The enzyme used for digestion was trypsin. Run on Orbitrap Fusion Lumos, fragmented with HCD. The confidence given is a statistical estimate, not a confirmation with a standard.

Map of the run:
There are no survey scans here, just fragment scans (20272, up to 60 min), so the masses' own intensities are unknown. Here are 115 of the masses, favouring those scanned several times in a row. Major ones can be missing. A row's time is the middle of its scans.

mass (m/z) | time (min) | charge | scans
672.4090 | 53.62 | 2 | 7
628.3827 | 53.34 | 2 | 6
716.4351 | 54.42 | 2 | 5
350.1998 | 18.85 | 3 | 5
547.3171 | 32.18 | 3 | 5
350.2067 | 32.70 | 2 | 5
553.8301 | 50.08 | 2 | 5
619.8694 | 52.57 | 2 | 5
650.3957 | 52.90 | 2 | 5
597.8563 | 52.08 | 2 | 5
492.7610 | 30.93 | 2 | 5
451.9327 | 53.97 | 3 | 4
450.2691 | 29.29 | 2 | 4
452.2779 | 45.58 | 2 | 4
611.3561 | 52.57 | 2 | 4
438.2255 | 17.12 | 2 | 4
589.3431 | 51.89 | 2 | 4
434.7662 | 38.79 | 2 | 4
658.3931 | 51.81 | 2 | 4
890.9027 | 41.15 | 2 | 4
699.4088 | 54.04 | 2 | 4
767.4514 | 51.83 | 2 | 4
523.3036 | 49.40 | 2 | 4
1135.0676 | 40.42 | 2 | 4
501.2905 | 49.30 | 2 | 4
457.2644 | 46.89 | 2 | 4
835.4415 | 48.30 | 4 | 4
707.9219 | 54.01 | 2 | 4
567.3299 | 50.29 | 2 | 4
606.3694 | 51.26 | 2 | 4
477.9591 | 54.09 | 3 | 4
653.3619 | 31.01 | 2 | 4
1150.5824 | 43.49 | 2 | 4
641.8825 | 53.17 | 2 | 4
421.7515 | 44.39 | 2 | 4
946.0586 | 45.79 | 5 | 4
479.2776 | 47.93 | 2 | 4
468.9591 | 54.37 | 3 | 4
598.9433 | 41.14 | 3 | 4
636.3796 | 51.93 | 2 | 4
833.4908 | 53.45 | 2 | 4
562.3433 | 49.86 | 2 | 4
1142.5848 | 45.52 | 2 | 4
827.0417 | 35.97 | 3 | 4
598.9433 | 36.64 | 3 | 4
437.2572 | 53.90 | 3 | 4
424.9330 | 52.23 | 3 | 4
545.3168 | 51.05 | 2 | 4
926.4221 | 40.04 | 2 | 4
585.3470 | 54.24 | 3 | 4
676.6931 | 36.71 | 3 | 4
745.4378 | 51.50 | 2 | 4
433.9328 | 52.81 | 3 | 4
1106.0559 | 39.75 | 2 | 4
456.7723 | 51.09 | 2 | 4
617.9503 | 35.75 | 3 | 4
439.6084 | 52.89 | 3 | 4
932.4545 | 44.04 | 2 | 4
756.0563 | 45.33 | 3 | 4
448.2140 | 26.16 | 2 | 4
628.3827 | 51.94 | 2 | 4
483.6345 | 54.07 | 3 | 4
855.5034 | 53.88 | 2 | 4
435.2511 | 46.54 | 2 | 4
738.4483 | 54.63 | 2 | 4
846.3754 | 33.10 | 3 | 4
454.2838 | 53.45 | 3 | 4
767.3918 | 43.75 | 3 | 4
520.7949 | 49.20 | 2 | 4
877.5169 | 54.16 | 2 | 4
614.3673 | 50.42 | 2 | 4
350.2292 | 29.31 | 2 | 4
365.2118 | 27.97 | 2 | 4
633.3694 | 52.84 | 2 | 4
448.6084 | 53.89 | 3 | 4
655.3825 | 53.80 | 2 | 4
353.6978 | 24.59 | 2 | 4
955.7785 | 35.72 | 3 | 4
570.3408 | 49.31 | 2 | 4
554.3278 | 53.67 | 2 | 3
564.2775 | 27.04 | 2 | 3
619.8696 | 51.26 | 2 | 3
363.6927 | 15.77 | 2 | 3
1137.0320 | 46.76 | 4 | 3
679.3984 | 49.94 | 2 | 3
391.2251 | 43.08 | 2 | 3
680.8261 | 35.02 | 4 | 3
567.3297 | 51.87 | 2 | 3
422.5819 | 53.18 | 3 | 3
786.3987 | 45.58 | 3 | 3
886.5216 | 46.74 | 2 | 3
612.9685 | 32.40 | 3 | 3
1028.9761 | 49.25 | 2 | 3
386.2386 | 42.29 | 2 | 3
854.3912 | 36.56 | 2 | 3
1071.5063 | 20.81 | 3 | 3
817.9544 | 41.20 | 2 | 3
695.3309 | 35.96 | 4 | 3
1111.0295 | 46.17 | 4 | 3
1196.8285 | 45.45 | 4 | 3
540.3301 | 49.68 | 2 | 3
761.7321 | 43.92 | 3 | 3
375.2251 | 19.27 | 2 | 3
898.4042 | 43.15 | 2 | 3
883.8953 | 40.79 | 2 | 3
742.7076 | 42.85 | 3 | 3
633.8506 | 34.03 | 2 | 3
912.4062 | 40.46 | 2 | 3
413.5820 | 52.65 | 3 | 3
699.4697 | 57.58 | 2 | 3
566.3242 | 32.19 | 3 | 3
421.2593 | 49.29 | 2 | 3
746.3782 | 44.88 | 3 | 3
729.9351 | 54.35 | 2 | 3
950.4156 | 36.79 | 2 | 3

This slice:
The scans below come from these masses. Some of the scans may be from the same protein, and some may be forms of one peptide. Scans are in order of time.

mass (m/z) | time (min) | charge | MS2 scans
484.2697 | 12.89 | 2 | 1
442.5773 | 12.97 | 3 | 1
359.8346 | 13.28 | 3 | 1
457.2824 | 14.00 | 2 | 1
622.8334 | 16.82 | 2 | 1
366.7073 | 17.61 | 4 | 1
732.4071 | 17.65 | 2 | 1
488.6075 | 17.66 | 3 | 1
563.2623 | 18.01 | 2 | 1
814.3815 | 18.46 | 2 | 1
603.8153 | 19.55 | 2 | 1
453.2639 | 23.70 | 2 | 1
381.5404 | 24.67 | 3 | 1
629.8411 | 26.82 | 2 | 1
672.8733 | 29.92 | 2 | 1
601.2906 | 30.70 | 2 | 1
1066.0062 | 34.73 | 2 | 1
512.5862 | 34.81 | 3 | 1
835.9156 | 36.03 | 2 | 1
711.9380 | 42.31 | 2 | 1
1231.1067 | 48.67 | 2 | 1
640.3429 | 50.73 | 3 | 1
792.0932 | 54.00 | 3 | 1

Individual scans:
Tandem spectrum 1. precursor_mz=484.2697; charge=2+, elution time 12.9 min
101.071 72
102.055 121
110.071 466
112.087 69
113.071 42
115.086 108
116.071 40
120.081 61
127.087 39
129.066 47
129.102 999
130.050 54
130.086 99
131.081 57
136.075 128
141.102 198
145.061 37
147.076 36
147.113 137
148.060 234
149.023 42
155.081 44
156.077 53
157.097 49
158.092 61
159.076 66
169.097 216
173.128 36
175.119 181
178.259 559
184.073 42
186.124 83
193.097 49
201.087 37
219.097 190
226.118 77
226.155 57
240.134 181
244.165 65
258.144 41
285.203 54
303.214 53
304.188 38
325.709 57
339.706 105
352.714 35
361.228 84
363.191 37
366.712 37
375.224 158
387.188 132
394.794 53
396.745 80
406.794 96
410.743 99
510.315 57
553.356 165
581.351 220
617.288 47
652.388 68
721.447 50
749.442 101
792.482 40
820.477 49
Proposed peptide: RKPQAPAAE
Conf.: 0.99
Marked peaks: immonium Q (101.071) | immonium E (102.055) | immonium R-NH3 (112.087) | y1-H2O+ (130.050) | y1+ (148.060) | y2-H2O+ (201.087) | y2+ (219.097) | APA internal (240.134) | b2+ (285.203) | b6++ (339.706) | b7-NH3++ (366.712) | b7++ (375.224) | y4+ (387.188) | b8++ (410.743) | b4+ (510.315) | a5+ (553.356) | b5+ (581.351) | a7+ (721.447) | b7+ (749.442) | a8+ (792.482) | b8+ (820.477)

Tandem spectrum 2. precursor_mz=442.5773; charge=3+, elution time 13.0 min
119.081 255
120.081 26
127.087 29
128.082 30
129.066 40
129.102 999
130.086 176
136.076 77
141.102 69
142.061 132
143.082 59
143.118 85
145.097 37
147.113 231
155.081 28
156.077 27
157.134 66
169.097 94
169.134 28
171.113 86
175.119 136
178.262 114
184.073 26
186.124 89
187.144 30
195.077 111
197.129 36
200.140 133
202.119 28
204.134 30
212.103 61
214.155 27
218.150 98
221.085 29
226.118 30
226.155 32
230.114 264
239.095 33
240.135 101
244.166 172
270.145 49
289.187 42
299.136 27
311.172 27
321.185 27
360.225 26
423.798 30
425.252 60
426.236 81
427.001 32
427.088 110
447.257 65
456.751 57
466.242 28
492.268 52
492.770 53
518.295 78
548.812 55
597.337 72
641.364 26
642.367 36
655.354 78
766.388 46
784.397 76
Proposed peptide: TQLAKEHASAAAK
Conf.: 0.99
Marked peaks: y1-H2O+ (129.102) | y1-NH3+ (130.086) | y3++ (145.097) | y1+ (147.113) | y2-H2O+ (200.140) | a2+ (202.119) | b2-H2O+ (212.103) | y2+ (218.150) | b2+ (230.114) | y3+ (289.187) | y4+ (360.225) | y5+ (447.257) | y9++ (456.751) | AKEH internal (466.242) | y10++ (492.268) | y10++ 13C (492.770) | y6+ (518.295) | y11++ (548.812) | y7+ (655.354) | y8-H2O+ (766.388) | y8+ (784.397)

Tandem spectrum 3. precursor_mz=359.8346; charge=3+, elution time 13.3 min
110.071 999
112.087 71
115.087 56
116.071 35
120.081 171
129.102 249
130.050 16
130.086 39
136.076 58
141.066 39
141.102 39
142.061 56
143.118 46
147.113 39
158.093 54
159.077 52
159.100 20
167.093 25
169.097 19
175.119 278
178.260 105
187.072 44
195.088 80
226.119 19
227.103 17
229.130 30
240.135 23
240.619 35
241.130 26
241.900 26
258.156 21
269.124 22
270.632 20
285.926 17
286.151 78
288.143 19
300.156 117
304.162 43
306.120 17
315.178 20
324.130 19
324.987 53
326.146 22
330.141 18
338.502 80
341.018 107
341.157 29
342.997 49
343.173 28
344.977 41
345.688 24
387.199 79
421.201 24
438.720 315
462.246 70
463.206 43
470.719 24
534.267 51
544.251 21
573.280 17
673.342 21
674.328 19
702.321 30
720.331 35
Proposed peptide: HGERFM(ox)ER
Conf.: 0.99
Marked peaks: immonium H (110.071) | immonium R-NH3 (112.087) | immonium F (120.081) | y1-NH3+ (158.093) | GE-CO internal (159.077) | a2+ (167.093) | y1+ (175.119) | GE internal (187.072) | b2+ (195.088) | b4++ (240.619) | y2-H2O+ (286.151) | y2+ (304.162) | b3-H2O+ (306.120) | b3+ (324.130) | precursor-CH4SO+++ (338.502) | GER internal (343.173) | y3-CH4SO+ (387.199) | y7-CH4SO++ (438.720) | b4-NH3+ (463.206) | y7++ (470.719) | y4-CH4SO+ (534.267)

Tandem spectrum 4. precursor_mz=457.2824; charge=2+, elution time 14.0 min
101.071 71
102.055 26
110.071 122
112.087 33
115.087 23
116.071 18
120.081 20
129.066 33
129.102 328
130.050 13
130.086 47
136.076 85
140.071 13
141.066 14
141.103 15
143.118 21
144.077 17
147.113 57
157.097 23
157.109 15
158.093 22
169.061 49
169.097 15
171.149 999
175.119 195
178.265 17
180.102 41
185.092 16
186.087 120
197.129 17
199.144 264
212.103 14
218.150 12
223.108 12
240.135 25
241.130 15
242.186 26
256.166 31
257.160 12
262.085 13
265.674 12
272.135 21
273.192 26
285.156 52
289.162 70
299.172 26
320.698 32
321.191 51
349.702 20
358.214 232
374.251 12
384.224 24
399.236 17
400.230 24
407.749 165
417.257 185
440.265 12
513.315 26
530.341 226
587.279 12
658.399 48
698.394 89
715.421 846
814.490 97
Proposed peptide: VVGQIKNR
Conf.: 0.99
Marked peaks: immonium Q (101.071) | immonium R-NH3 (112.087) | VG-CO internal (129.102) | VG internal (157.097) | y1-H2O+ (157.109) | y1-NH3+ (158.093) | a2+ (171.149) | y1+ (175.119) | GQ internal (186.087) | b2+ (199.144) | IK internal (242.186) | b3+ (256.166) | y4-NH3++ (257.160) | y4++ (265.674) | y2-NH3+ (272.135) | VGQ internal (285.156) | y2+ (289.162) | GQI internal (299.172) | y5-NH3++ (321.191) | y6-NH3++ (349.702) | y6++ (358.214) | b4+ (384.224) | y7-NH3++ (399.236) | y3-NH3+ (400.230) | y7++ (407.749) | y3+ (417.257) | y4-NH3+ (513.315) | y4+ (530.341) | y5+ (658.399) | y6-NH3+ (698.394) | y6+ (715.421) | y7+ (814.490)

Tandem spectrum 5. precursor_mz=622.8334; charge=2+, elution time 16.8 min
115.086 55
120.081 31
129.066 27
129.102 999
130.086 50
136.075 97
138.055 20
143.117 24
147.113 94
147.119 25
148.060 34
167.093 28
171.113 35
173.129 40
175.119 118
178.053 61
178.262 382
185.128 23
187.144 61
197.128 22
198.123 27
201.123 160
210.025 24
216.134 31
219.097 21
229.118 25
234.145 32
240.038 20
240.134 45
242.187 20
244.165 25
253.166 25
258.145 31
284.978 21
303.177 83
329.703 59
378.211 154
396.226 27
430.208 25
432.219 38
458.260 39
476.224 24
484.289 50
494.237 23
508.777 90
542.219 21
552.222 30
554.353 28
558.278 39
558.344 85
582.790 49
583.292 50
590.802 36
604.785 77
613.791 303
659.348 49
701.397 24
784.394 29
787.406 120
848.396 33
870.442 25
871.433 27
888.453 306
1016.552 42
Proposed peptide: DLKTQQVEQR
Conf.: 0.99
Marked peaks: y1+ (175.119) | a2+ (201.123) | b2+ (229.118) | y2+ (303.177) | y3+ (432.219) | b4+ (458.260) | y8++ (508.777) | y5+ (659.348) | y6+ (787.406) | y7-H2O+ (870.442) | y7-NH3+ (871.433) | y7+ (888.453) | y8+ (1016.552)

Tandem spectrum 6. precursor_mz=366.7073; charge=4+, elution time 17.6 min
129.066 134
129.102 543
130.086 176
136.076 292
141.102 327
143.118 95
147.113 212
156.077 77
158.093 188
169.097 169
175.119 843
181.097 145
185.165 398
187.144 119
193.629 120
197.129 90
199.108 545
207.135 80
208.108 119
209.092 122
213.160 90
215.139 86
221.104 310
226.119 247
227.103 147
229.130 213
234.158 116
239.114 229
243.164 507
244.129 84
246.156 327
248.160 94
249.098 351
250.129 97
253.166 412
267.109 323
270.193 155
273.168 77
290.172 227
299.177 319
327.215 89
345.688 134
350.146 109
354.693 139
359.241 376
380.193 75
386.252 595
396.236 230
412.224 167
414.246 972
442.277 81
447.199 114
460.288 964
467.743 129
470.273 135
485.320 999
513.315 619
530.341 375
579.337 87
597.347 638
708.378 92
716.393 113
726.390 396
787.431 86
Proposed peptide: LRGSVQPEHTLAR
Conf.: 0.99
Marked peaks: y1-NH3+ (158.093) | y1+ (175.119) | TL-CO internal (187.144) | TL-H2O internal (197.129) | PE-CO internal (199.108) | PE-H2O internal (209.092) | TL internal (215.139) | HT-H2O internal (221.104) | QP internal (226.119) | PE internal (227.103) | y2-NH3+ (229.130) | HT internal (239.114) | GSV internal (244.129) | y2+ (246.156) | EH-H2O internal (249.098) | b2-NH3+ (253.166) | EH internal (267.109) | b2+ (270.193) | y5-H2O++ (290.172) | y5++ (299.177) | b3+ (327.215) | y6-H2O++ (354.693) | y3+ (359.241) | a4+ (386.252) | b4-H2O+ (396.236) | y7++ (412.224) | b4+ (414.246) | y4-H2O+ (442.277) | y4+ (460.288) | y8-NH3++ (467.743) | a5+ (485.320) | b5+ (513.315) | y5-H2O+ (579.337) | y5+ (597.347) | y6-H2O+ (708.378) | y6+ (726.390)

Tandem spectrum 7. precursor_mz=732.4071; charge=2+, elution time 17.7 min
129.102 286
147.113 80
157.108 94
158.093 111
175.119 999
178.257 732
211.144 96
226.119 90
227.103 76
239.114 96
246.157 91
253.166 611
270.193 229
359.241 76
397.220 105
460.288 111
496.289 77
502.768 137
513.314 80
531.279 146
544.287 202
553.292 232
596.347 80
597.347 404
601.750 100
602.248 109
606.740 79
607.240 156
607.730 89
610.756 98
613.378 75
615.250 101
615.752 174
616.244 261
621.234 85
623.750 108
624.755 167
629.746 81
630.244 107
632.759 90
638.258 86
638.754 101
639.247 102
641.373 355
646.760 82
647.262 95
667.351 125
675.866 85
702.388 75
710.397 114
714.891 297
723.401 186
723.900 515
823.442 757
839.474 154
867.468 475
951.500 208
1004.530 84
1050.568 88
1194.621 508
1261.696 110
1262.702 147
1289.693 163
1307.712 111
The same neutral mass as scan 6, in a different charge state and at about the same time. Shared peaks include that scan's b2+, b5+, y1+, y2+, y3+, y4+ and y5+.
Proposed peptide: LRGSVQPEHTLAR
Conf.: 0.99
Marked peaks: y1-H2O+ (157.108) | y1-NH3+ (158.093) | y1+ (175.119) | QP internal (226.119) | PE internal (227.103) | HT internal (239.114) | y2+ (246.157) | b2-NH3+ (253.166) | b2+ (270.193) | y3+ (359.241) | b4-NH3+ (397.220) | y4+ (460.288) | b5-NH3+ (496.289) | b9++ (502.768) | b5+ (513.314) | b10-H2O++ (544.287) | b10++ (553.292) | y5+ (597.347) | a6+ (613.378) | b6+ (641.373) | y12-NH3++ (667.351) | y12++ (675.866) | precursor-H2O++ (723.401) | precursor-NH3++ (723.900) | y7+ (823.442) | a8+ (839.474) | b8+ (867.468) | y8+ (951.500) | b9+ (1004.530) | y9+ (1050.568) | y11+ (1194.621) | a12+ (1261.696) | a12+ 13C (1262.702) | b12+ (1289.693)

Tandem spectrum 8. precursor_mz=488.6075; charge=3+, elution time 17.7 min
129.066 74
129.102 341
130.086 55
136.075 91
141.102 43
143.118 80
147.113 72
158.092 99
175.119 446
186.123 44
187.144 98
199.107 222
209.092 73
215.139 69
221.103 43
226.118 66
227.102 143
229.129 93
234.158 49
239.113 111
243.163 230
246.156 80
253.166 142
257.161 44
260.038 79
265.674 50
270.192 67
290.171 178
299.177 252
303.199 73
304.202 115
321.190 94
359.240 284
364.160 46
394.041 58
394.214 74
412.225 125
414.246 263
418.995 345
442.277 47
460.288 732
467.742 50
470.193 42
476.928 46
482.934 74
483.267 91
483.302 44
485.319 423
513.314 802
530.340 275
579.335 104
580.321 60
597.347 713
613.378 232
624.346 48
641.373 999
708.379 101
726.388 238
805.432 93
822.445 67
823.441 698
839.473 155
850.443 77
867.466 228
The same neutral mass as scan 6, in a different charge state and at about the same time. Shared peaks include scan 6's y1+, y2+, y3+, y4+, y5+, y5++, y6+ and y7++.
Proposed peptide: LRGSVQPEHTLAR
Conf.: 0.99
Marked peaks: y1-NH3+ (158.092) | y1+ (175.119) | TL-CO internal (187.144) | PE-CO internal (199.107) | PE-H2O internal (209.092) | TL internal (215.139) | HT-H2O internal (221.103) | QP internal (226.118) | PE internal (227.102) | y2-NH3+ (229.129) | HT internal (239.113) | y2+ (246.156) | b2-NH3+ (253.166) | b5++ (257.161) | b2+ (270.192) | y5-H2O++ (290.171) | y5++ (299.177) | b6++ (321.190) | y3+ (359.240) | PEH internal (364.160) | y7++ (412.225) | b4+ (414.246) | y4-H2O+ (442.277) | y4+ (460.288) | y8-NH3++ (467.742) | precursor-NH3+++ (482.934) | precursor-NH3+++ 13C (483.267) | a5+ (485.319) | b5+ (513.314) | y5-H2O+ (579.335) | y5-NH3+ (580.321) | y5+ (597.347) | a6+ (613.378) | b6-NH3+ (624.346) | b6+ (641.373) | y6-H2O+ (708.379) | y6+ (726.388) | y7-H2O+ (805.432) | y7+ (823.441) | a8+ (839.473) | b8-NH3+ (850.443) | b8+ (867.466)

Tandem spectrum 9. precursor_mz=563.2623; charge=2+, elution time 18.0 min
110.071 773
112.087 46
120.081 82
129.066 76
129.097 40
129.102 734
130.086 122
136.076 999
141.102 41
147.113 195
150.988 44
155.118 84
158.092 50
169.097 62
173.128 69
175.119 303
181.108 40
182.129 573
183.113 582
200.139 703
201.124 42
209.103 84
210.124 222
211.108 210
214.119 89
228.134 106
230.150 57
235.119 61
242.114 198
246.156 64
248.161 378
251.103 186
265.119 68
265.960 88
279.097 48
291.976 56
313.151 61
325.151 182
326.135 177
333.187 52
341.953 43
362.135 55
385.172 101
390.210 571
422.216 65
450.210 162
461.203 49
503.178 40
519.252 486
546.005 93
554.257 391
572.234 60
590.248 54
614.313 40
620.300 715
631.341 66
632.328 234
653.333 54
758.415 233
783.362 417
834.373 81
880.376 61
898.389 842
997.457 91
Proposed peptide: QVDYTEGSAR
Conf.: 0.99
Marked peaks: immonium R-NH3 (112.087) | immonium Y (136.076) | y1-NH3+ (158.092) | y1+ (175.119) | a2+ (200.139) | b2-H2O+ (210.124) | b2-NH3+ (211.108) | b2+ (228.134) | y2+ (246.156) | DY-CO internal (251.103) | YT internal (265.119) | DY internal (279.097) | b3-H2O+ (325.151) | b3-NH3+ (326.135) | y3+ (333.187) | y4+ (390.210) | y5+ (519.252) | precursor-H2O++ (554.257) | b5-NH3+ (590.248) | y6+ (620.300) | y7+ (783.362) | b8+ (880.376) | y8+ (898.389) | y9+ (997.457)

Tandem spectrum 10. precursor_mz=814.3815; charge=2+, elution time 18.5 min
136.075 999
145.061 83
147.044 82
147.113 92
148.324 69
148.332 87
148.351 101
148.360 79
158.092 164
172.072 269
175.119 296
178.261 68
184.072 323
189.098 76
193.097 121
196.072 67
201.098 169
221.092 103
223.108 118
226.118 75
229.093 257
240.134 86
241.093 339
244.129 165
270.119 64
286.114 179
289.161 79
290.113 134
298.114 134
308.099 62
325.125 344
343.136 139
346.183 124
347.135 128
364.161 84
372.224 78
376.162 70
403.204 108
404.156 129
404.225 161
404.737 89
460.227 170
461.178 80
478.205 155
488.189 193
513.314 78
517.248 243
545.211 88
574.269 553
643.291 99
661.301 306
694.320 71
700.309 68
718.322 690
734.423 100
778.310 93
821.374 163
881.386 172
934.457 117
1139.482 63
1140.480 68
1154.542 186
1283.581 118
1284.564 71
Proposed peptide: TDKEGYITNSDGTAR
Conf.: 0.90
Marked peaks: immonium Y (136.075) | y1-NH3+ (158.092) | y1+ (175.119) | y4+ (404.225) | b14-H2O++ (718.322) | y8+ (821.374) | y9+ (934.457) | y11+ (1154.542) | y12+ (1283.581)

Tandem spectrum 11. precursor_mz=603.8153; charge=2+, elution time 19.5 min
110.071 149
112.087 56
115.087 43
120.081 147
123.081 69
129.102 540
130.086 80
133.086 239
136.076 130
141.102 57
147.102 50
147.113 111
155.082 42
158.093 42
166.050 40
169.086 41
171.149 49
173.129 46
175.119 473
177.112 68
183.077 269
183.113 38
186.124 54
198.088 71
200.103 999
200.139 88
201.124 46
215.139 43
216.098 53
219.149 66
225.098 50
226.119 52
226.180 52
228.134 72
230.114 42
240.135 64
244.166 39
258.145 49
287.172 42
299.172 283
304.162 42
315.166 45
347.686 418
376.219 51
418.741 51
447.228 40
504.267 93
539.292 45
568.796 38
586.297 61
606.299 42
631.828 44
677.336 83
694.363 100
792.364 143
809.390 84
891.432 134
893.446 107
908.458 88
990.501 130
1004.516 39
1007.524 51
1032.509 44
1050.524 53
Proposed peptide: AQVVDAYRER
Conf.: 0.99
Marked peaks: immonium R-NH3 (112.087) | immonium Y (136.076) | y1-NH3+ (158.093) | y1+ (175.119) | b2-NH3+ (183.077) | b2+ (200.103) | QV-CO internal (200.139) | QV internal (228.134) | b3+ (299.172) | y2+ (304.162) | y5++ (347.686) | y8++ (504.267) | y4-NH3+ (606.299) | y5-NH3+ (677.336) | y5+ (694.363) | y6-NH3+ (792.364) | y6+ (809.390) | y7-NH3+ (891.432) | y7+ (908.458) | y8-NH3+ (990.501) | a9+ (1004.516) | y8+ (1007.524) | b9+ (1032.509)

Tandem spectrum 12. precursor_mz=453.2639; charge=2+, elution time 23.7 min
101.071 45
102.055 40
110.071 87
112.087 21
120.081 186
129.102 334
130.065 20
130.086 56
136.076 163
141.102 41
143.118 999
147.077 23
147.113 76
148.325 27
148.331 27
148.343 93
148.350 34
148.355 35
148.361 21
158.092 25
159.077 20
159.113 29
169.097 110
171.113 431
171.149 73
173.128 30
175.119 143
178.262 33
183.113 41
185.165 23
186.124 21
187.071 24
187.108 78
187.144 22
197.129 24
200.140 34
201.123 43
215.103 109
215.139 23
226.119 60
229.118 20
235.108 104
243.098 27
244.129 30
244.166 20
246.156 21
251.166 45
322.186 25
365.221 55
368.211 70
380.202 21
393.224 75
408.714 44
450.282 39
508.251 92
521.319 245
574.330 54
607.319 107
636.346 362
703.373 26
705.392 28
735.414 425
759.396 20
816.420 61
Proposed peptide: AVVDAFRK
Conf.: 0.98
Marked peaks: immonium R-NH3 (112.087) | immonium F (120.081) | y1-H2O+ (129.102) | y1-NH3+ (130.086) | a2+ (143.118) | y1+ (147.113) | DA-CO internal (159.077) | b2+ (171.113) | DA internal (187.071) | VD-CO internal (187.108) | VD internal (215.103) | y6++ (368.211) | y3+ (450.282) | y4+ (521.319) | y5+ (636.346) | y6+ (735.414)

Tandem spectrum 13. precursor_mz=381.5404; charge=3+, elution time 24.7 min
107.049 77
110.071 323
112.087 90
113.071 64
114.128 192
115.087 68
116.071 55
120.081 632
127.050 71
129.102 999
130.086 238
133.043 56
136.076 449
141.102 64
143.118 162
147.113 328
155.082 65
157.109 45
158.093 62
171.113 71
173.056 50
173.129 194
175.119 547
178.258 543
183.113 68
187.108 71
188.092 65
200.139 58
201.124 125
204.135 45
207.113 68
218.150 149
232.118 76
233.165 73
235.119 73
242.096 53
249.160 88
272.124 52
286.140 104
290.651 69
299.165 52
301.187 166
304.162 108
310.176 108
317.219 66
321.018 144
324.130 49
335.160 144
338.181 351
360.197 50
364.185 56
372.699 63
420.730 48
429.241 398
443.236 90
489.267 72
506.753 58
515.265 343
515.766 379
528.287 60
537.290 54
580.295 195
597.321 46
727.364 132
Proposed peptide: IGDLFHRER
Conf.: 0.99
Marked peaks: immonium H (110.071) | immonium R-NH3 (112.087) | immonium F (120.081) | a2+ (143.118) | y1-H2O+ (157.109) | y1-NH3+ (158.093) | b2+ (171.113) | y1+ (175.119) | b3+ (286.140) | y4-NH3++ (290.651) | y4++ (299.165) | y2+ (304.162) | y5-NH3++ (364.185) | y5++ (372.699) | y6-NH3++ (420.730) | y6++ (429.241) | y3-NH3+ (443.236) | y8-NH3++ (506.753) | y8++ (515.265) | y8++ 13C (515.766) | b5-H2O+ (528.287) | y4-NH3+ (580.295) | y4+ (597.321) | y5-NH3+ (727.364)

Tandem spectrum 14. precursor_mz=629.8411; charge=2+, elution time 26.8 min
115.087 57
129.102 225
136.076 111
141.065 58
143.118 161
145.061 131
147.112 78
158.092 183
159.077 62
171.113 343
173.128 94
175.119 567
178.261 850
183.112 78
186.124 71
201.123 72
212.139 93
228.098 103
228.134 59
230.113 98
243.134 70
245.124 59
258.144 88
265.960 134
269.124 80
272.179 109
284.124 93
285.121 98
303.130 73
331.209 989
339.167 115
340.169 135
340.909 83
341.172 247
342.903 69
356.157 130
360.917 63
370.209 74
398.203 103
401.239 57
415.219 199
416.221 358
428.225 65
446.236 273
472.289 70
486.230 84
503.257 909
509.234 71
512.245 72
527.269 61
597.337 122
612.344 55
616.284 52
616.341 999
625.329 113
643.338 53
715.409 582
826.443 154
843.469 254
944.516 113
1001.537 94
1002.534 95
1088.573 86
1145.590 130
Proposed peptide: LGSGTQVIGN(deam)GVR
Conf.: 0.98
Marked peaks: GT-H2O internal (141.065) | a2+ (143.118) | GS internal (145.061) | y1-NH3+ (158.092) | GT internal (159.077) | b2+ (171.113) | y1+ (175.119) | QV internal (228.134) | TQ internal (230.113) | b3+ (258.144) | GSGT internal (303.130) | y3+ (331.209) | b5-H2O+ (398.203) | y4-H2O+ (428.225) | y4+ (446.236) | y5-NH3+ (486.230) | y5+ (503.257) | y6+ (616.341) | b7-H2O+ (625.329) | b7+ (643.338) | y7+ (715.409) | y8-NH3+ (826.443) | y8+ (843.469) | y9+ (944.516) | y10+ (1001.537) | y10+ 13C (1002.534) | y11+ (1088.573) | y12+ (1145.590)

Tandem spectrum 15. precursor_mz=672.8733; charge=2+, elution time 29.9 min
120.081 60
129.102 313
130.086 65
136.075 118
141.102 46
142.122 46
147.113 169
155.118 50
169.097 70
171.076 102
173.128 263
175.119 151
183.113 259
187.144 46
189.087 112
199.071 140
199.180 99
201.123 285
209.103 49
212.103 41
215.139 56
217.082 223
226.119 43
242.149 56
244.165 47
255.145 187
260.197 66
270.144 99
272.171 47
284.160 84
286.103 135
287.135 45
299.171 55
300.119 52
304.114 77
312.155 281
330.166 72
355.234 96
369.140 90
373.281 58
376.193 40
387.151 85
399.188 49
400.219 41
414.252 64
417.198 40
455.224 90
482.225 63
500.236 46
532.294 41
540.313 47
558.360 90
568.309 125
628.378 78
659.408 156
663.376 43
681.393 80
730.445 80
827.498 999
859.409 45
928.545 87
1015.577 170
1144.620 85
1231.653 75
Proposed peptide: LSESTPATGQLLK
Conf.: 0.99
Marked peaks: y1-H2O+ (129.102) | y1-NH3+ (130.086) | PA-CO internal (141.102) | y1+ (147.113) | PA internal (169.097) | ST-H2O internal (171.076) | a2+ (173.128) | b2-H2O+ (183.113) | ST internal (189.087) | SE-H2O internal (199.071) | b2+ (201.123) | SE internal (217.082) | QL internal (242.149) | y2+ (260.197) | TPA internal (270.144) | SES-H2O internal (286.103) | TGQ internal (287.135) | GQL internal (299.171) | SES internal (304.114) | b3-H2O+ (312.155) | b3+ (330.166) | QLL internal (355.234) | y3+ (373.281) | b4-H2O+ (399.188) | TGQL internal (400.219) | y8++ (414.252) | b4+ (417.198) | PATGQ internal (455.224) | b5-H2O+ (500.236) | y5+ (558.360) | PATGQL internal (568.309) | y6+ (659.408) | y7+ (730.445) | y8+ (827.498) | y9+ (928.545) | y10+ (1015.577) | y11+ (1144.620) | y12+ (1231.653)

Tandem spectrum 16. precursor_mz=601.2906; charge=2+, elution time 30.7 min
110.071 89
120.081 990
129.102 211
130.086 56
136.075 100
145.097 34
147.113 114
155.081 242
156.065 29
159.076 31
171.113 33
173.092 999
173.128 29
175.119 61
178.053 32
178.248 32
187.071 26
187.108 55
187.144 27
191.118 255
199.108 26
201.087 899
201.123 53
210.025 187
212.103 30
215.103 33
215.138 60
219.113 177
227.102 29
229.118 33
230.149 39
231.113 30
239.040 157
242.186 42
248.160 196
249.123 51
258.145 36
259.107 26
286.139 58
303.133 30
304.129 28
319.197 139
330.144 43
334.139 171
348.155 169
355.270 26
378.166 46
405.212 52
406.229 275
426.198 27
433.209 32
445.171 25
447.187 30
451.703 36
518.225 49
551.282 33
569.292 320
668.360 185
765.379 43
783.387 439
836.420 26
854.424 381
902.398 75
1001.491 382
Proposed peptide: AEFADVYSATK
Conf.: 0.99
Marked peaks: immonium F (120.081) | y1-H2O+ (129.102) | y1-NH3+ (130.086) | immonium Y (136.075) | y1+ (147.113) | SA internal (159.076) | a2+ (173.092) | AD internal (187.071) | DV-CO internal (187.108) | FA-CO internal (191.118) | b2+ (201.087) | DV internal (215.103) | FA internal (219.113) | y2-H2O+ (230.149) | y2+ (248.160) | ADV internal (286.139) | y3+ (319.197) | b3-H2O+ (330.144) | FAD internal (334.139) | b3+ (348.155) | DVY internal (378.166) | y4+ (406.229) | FADV internal (433.209) | y5-H2O+ (551.282) | y5+ (569.292) | y6+ (668.360) | y7-H2O+ (765.379) | y7+ (783.387) | y8-H2O+ (836.420) | y8+ (854.424) | y9+ (1001.491)

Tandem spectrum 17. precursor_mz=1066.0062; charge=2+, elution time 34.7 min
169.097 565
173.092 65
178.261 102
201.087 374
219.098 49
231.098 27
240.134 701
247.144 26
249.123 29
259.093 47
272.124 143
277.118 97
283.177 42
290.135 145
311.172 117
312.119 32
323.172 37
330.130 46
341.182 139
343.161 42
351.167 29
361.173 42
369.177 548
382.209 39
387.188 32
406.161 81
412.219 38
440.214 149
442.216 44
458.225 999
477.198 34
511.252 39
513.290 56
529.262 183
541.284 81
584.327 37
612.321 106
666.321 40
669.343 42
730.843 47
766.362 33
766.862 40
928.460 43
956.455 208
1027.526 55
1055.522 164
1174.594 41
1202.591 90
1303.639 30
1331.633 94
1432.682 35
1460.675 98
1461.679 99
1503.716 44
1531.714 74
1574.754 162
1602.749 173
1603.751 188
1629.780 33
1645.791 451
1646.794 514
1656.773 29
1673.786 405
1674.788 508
Proposed peptide: GRNNVAGGTEVFEEAAAPAAEA
Conf.: 0.99
Marked peaks: AP internal (169.097) | y2-H2O+ (201.087) | y2+ (219.098) | TE internal (231.098) | AAP internal (240.134) | VF internal (247.144) | FE-CO internal (249.123) | EE internal (259.093) | y3-H2O+ (272.124) | FE internal (277.118) | y3+ (290.135) | AAAP internal (311.172) | EEA-H2O internal (312.119) | EEA internal (330.130) | y4-H2O+ (343.161) | y4+ (361.173) | PAAE internal (369.177) | GTEV internal (387.188) | FEE internal (406.161) | y5-H2O+ (440.214) | b4+ (442.216) | y5+ (458.225) | FEEA internal (477.198) | y6-H2O+ (511.252) | a5+ (513.290) | y6+ (529.262) | b5+ (541.284) | a6+ (584.327) | b6+ (612.321) | b13++ (666.321) | b7+ (669.343) | b14++ (730.843) | b15++ (766.362) | b15++ 13C (766.862) | a10+ (928.460) | b10+ (956.455) | a11+ (1027.526) | b11+ (1055.522) | a12+ (1174.594) | b12+ (1202.591) | a13+ (1303.639) | b13+ (1331.633) | a14+ (1432.682) | b14+ (1460.675) | b14+ 13C (1461.679) | a15+ (1503.716) | b15+ (1531.714) | a16+ (1574.754) | b16+ (1602.749) | b16+ 13C (1603.751) | a17+ (1645.791) | a17+ 13C (1646.794) | b17-NH3+ (1656.773) | b17+ (1673.786) | b17+ 13C (1674.788)

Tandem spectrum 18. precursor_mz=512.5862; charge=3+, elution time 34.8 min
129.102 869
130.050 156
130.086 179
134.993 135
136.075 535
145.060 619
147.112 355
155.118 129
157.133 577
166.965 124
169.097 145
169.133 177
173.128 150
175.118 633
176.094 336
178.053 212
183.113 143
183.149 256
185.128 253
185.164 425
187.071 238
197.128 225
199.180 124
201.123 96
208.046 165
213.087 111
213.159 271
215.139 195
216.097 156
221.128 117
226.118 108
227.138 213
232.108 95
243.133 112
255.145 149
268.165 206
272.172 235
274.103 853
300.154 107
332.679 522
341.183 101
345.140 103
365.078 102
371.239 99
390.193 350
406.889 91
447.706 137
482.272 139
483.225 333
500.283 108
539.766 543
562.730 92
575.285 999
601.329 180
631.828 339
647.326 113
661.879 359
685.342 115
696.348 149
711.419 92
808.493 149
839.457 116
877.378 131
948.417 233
Proposed peptide: SGELAIADDFGRER
Conf.: 0.99
Marked peaks: b2+ (145.060) | y1+ (175.118) | b3+ (274.103) | GEL internal (300.154) | y5++ (332.679) | y6++ (390.193) | y7++ (447.706) | y8++ (483.225) | y9++ (539.766) | y10++ (575.285) | y11++ (631.828) | y5-NH3+ (647.326) | y12++ (696.348) | y7-NH3+ (877.378) | y8-NH3+ (948.417)

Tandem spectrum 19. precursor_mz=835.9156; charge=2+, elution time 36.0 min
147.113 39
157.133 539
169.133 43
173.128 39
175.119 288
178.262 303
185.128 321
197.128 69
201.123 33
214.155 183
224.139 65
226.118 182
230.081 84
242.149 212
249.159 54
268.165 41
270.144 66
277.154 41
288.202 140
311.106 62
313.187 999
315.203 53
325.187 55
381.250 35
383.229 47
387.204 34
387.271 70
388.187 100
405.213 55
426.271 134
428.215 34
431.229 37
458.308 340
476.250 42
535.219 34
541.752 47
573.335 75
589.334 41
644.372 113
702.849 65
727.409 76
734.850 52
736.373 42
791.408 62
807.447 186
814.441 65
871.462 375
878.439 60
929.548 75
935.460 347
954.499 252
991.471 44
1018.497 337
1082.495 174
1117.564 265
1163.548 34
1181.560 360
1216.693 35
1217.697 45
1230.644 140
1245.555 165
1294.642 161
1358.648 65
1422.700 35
Proposed peptide: AIQLYM(ox)GSM(ox)ADAVIR
Conf.: 0.99
Marked peaks: a2+ (157.133) | y1+ (175.119) | b2+ (185.128) | IQ-CO internal (214.155) | IQ internal (242.149) | LY-CO internal (249.159) | LY internal (277.154) | y2+ (288.202) | YM(ox) internal (311.106) | b3+ (313.187) | y7-H2O++ (387.204) | y3+ (387.271) | QLY internal (405.213) | b4+ (426.271) | y4+ (458.308) | y10++ (541.752) | y5+ (573.335) | b5+ (589.334) | y6+ (644.372) | y7-CH4SO+ (727.409) | y13-H2O++ (734.850) | b6+ (736.373) | y7+ (791.408) | y8-CH4SO+ (814.441) | y9-CH4SO+ (871.462) | y8+ (878.439) | y9+ (935.460) | y10-CH4SO+ (1018.497) | y10+ (1082.495) | y11-CH4SO+ (1181.560) | y11+ (1245.555) | y12-CH4SO+ (1294.642) | y12+ (1358.648) | y13-CH4SO+ (1422.700)

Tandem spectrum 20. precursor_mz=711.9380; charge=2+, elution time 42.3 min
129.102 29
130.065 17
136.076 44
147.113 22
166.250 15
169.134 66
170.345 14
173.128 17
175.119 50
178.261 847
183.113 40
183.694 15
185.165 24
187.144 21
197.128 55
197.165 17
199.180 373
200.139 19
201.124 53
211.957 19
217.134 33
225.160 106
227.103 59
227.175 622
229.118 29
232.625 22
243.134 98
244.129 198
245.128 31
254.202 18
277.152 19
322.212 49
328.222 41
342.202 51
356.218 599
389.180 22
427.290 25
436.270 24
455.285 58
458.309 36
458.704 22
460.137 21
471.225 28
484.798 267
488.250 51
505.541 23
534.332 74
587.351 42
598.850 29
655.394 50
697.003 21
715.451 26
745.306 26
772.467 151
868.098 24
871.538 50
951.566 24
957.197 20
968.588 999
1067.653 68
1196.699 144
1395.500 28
Proposed peptide: ILEVPVGKELLGR
Conf.: 0.99
Marked peaks: VP-CO internal (169.134) | y1+ (175.119) | VP internal (197.128) | a2+ (199.180) | EV-CO internal (201.124) | b2+ (227.175) | EV internal (229.118) | LE internal (243.134) | a3+ (328.222) | LEV internal (342.202) | b3+ (356.218) | a4+ (427.290) | y8++ (436.270) | b4+ (455.285) | y4+ (458.309) | y9++ (484.798) | y10++ (534.332) | y5+ (587.351) | y11++ (598.850) | y12++ (655.394) | y6+ (715.451) | y7+ (772.467) | y8+ (871.538) | y9-NH3+ (951.566) | y9+ (968.588) | y10+ (1067.653) | y11+ (1196.699)

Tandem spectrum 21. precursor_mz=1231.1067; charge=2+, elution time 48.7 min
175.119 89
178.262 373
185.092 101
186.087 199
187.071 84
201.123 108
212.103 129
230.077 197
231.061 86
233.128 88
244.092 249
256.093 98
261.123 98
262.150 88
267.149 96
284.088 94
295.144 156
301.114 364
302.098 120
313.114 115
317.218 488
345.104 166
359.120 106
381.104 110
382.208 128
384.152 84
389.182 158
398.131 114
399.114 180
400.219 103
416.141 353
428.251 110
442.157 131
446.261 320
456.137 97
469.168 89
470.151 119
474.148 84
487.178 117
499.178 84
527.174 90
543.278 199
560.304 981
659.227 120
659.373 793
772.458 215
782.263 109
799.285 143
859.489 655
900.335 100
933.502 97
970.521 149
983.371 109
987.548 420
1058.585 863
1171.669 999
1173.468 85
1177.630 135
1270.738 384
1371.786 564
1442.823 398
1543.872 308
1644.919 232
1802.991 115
Proposed peptide: ANDDAGDGTTTATVLAQSIVNEGLK
Conf.: 0.99
Marked peaks: b2+ (186.087) | DA internal (187.071) | TV internal (201.123) | ND internal (230.077) | DD internal (231.061) | NE internal (244.092) | b3-NH3+ (284.088) | b3+ (301.114) | DDA internal (302.098) | y3+ (317.218) | NDD internal (345.104) | DDAG internal (359.120) | b4-H2O+ (398.131) | b4-NH3+ (399.114) | LAQS internal (400.219) | b4+ (416.141) | y4-H2O+ (428.251) | y4+ (446.261) | b5-H2O+ (469.168) | b5-NH3+ (470.151) | b5+ (487.178) | b6-NH3+ (527.174) | y5-NH3+ (543.278) | y5+ (560.304) | b7+ (659.227) | y6+ (659.373) | y7+ (772.458) | b9-H2O+ (799.285) | y8+ (859.489) | b10-H2O+ (900.335) | y9-NH3+ (970.521) | y9+ (987.548) | y10+ (1058.585) | y11+ (1171.669) | b13-H2O+ (1173.468) | y12+ (1270.738) | y13+ (1371.786) | y14+ (1442.823) | y15+ (1543.872) | y16+ (1644.919) | y18+ (1802.991)

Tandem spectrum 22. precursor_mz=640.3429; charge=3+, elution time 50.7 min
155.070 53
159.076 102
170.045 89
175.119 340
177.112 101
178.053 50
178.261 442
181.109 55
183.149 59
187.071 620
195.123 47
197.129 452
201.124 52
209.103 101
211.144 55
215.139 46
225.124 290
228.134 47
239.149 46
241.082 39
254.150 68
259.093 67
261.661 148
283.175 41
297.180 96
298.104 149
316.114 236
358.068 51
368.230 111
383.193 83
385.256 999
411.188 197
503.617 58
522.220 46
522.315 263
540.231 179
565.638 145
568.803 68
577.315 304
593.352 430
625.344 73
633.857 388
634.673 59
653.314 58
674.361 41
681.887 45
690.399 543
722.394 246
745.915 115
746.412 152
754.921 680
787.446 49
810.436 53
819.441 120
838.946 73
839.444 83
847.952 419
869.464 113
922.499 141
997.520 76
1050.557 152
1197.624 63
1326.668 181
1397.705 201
Proposed peptide: (pyro)-QLGEELLRQFEAHPLR
Conf.: 0.99
Marked peaks: GE-CO internal (159.076) | y1+ (175.119) | AH-CO internal (181.109) | PL-CO internal (183.149) | GE internal (187.071) | a2+ (197.129) | AH internal (209.103) | PL internal (211.144) | b2+ (225.124) | EE-H2O internal (241.082) | a3+ (254.150) | EE internal (259.093) | y4++ (261.661) | y5++ (297.180) | GEE-H2O internal (298.104) | GEE internal (316.114) | y3-NH3+ (368.230) | a4+ (383.193) | y3+ (385.256) | b4+ (411.188) | b5-H2O+ (522.220) | y4+ (522.315) | b5+ (540.231) | y14+++ (565.638) | y9-NH3++ (568.803) | y9++ (577.315) | y5+ (593.352) | y10-NH3++ (625.344) | y10++ (633.857) | precursor-NH3+++ (634.673) | b6+ (653.314) | y11-NH3++ (681.887) | y11++ (690.399) | y6+ (722.394) | y12-H2O++ (745.915) | y12-NH3++ (746.412) | y12++ (754.921) | y13-H2O++ (810.436) | y13++ (819.441) | y14-H2O++ (838.946) | y14-NH3++ (839.444) | y14++ (847.952) | y7+ (869.464) | b8+ (922.499) | y8+ (997.520) | b9+ (1050.557) | b10+ (1197.624) | b11+ (1326.668) | b12+ (1397.705)

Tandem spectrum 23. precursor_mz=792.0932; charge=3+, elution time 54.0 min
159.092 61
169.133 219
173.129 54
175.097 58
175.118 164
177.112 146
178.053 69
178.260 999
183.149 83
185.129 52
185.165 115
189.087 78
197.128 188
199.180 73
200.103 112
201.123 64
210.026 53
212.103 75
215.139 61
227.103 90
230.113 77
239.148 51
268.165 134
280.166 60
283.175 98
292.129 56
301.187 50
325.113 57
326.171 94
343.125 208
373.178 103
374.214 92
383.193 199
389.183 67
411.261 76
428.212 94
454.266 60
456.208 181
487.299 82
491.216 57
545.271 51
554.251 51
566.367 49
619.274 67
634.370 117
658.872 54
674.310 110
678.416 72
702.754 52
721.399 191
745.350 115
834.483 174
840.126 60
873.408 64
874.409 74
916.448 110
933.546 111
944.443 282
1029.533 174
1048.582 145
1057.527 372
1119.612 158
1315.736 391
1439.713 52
Proposed peptide: SRTEAEAQALPVADVLSFLQAR picked at isotope +2
Conf.: 0.99
Marked peaks: y1+ (175.118) | PVA internal (268.165) | b7++ (373.178) | y3+ (374.214) | PVAD internal (383.193) | y4+ (487.299) | b5+ (545.271) | y5+ (634.370) | b6+ (674.310) | y6+ (721.399) | b7+ (745.350) | y7+ (834.483) | b8+ (873.408) | b8+ 13C (874.409) | a9+ (916.448) | y8+ (933.546) | b9+ (944.443) | a10+ (1029.533) | y9+ (1048.582) | b10+ (1057.527) | y10+ (1119.612) | y12+ (1315.736) | b14+ (1439.713)

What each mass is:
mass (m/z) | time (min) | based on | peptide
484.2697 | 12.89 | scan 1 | RKPQAPAAE
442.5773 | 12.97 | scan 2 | TQLAKEHASAAAK
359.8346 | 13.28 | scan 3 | HGERFM(ox)ER
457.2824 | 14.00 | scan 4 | VVGQIKNR
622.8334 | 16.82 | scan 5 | DLKTQQVEQR
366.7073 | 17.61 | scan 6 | LRGSVQPEHTLAR
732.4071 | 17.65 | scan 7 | LRGSVQPEHTLAR
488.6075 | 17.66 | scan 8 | LRGSVQPEHTLAR
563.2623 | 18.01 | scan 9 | QVDYTEGSAR
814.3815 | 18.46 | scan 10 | TDKEGYITNSDGTAR
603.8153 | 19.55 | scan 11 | AQVVDAYRER
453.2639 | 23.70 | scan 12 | AVVDAFRK
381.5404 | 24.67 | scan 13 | IGDLFHRER
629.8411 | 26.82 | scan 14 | LGSGTQVIGN(deam)GVR
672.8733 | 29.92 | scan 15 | LSESTPATGQLLK
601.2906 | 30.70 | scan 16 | AEFADVYSATK
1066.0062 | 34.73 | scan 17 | GRNNVAGGTEVFEEAAAPAAEA
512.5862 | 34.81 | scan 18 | SGELAIADDFGRER
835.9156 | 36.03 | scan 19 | AIQLYM(ox)GSM(ox)ADAVIR
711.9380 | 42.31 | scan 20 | ILEVPVGKELLGR
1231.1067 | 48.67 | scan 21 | ANDDAGDGTTTATVLAQSIVNEGLK
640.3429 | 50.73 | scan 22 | (pyro)-QLGEELLRQFEAHPLR
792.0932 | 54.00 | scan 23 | SRTEAEAQALPVADVLSFLQAR picked at isotope +2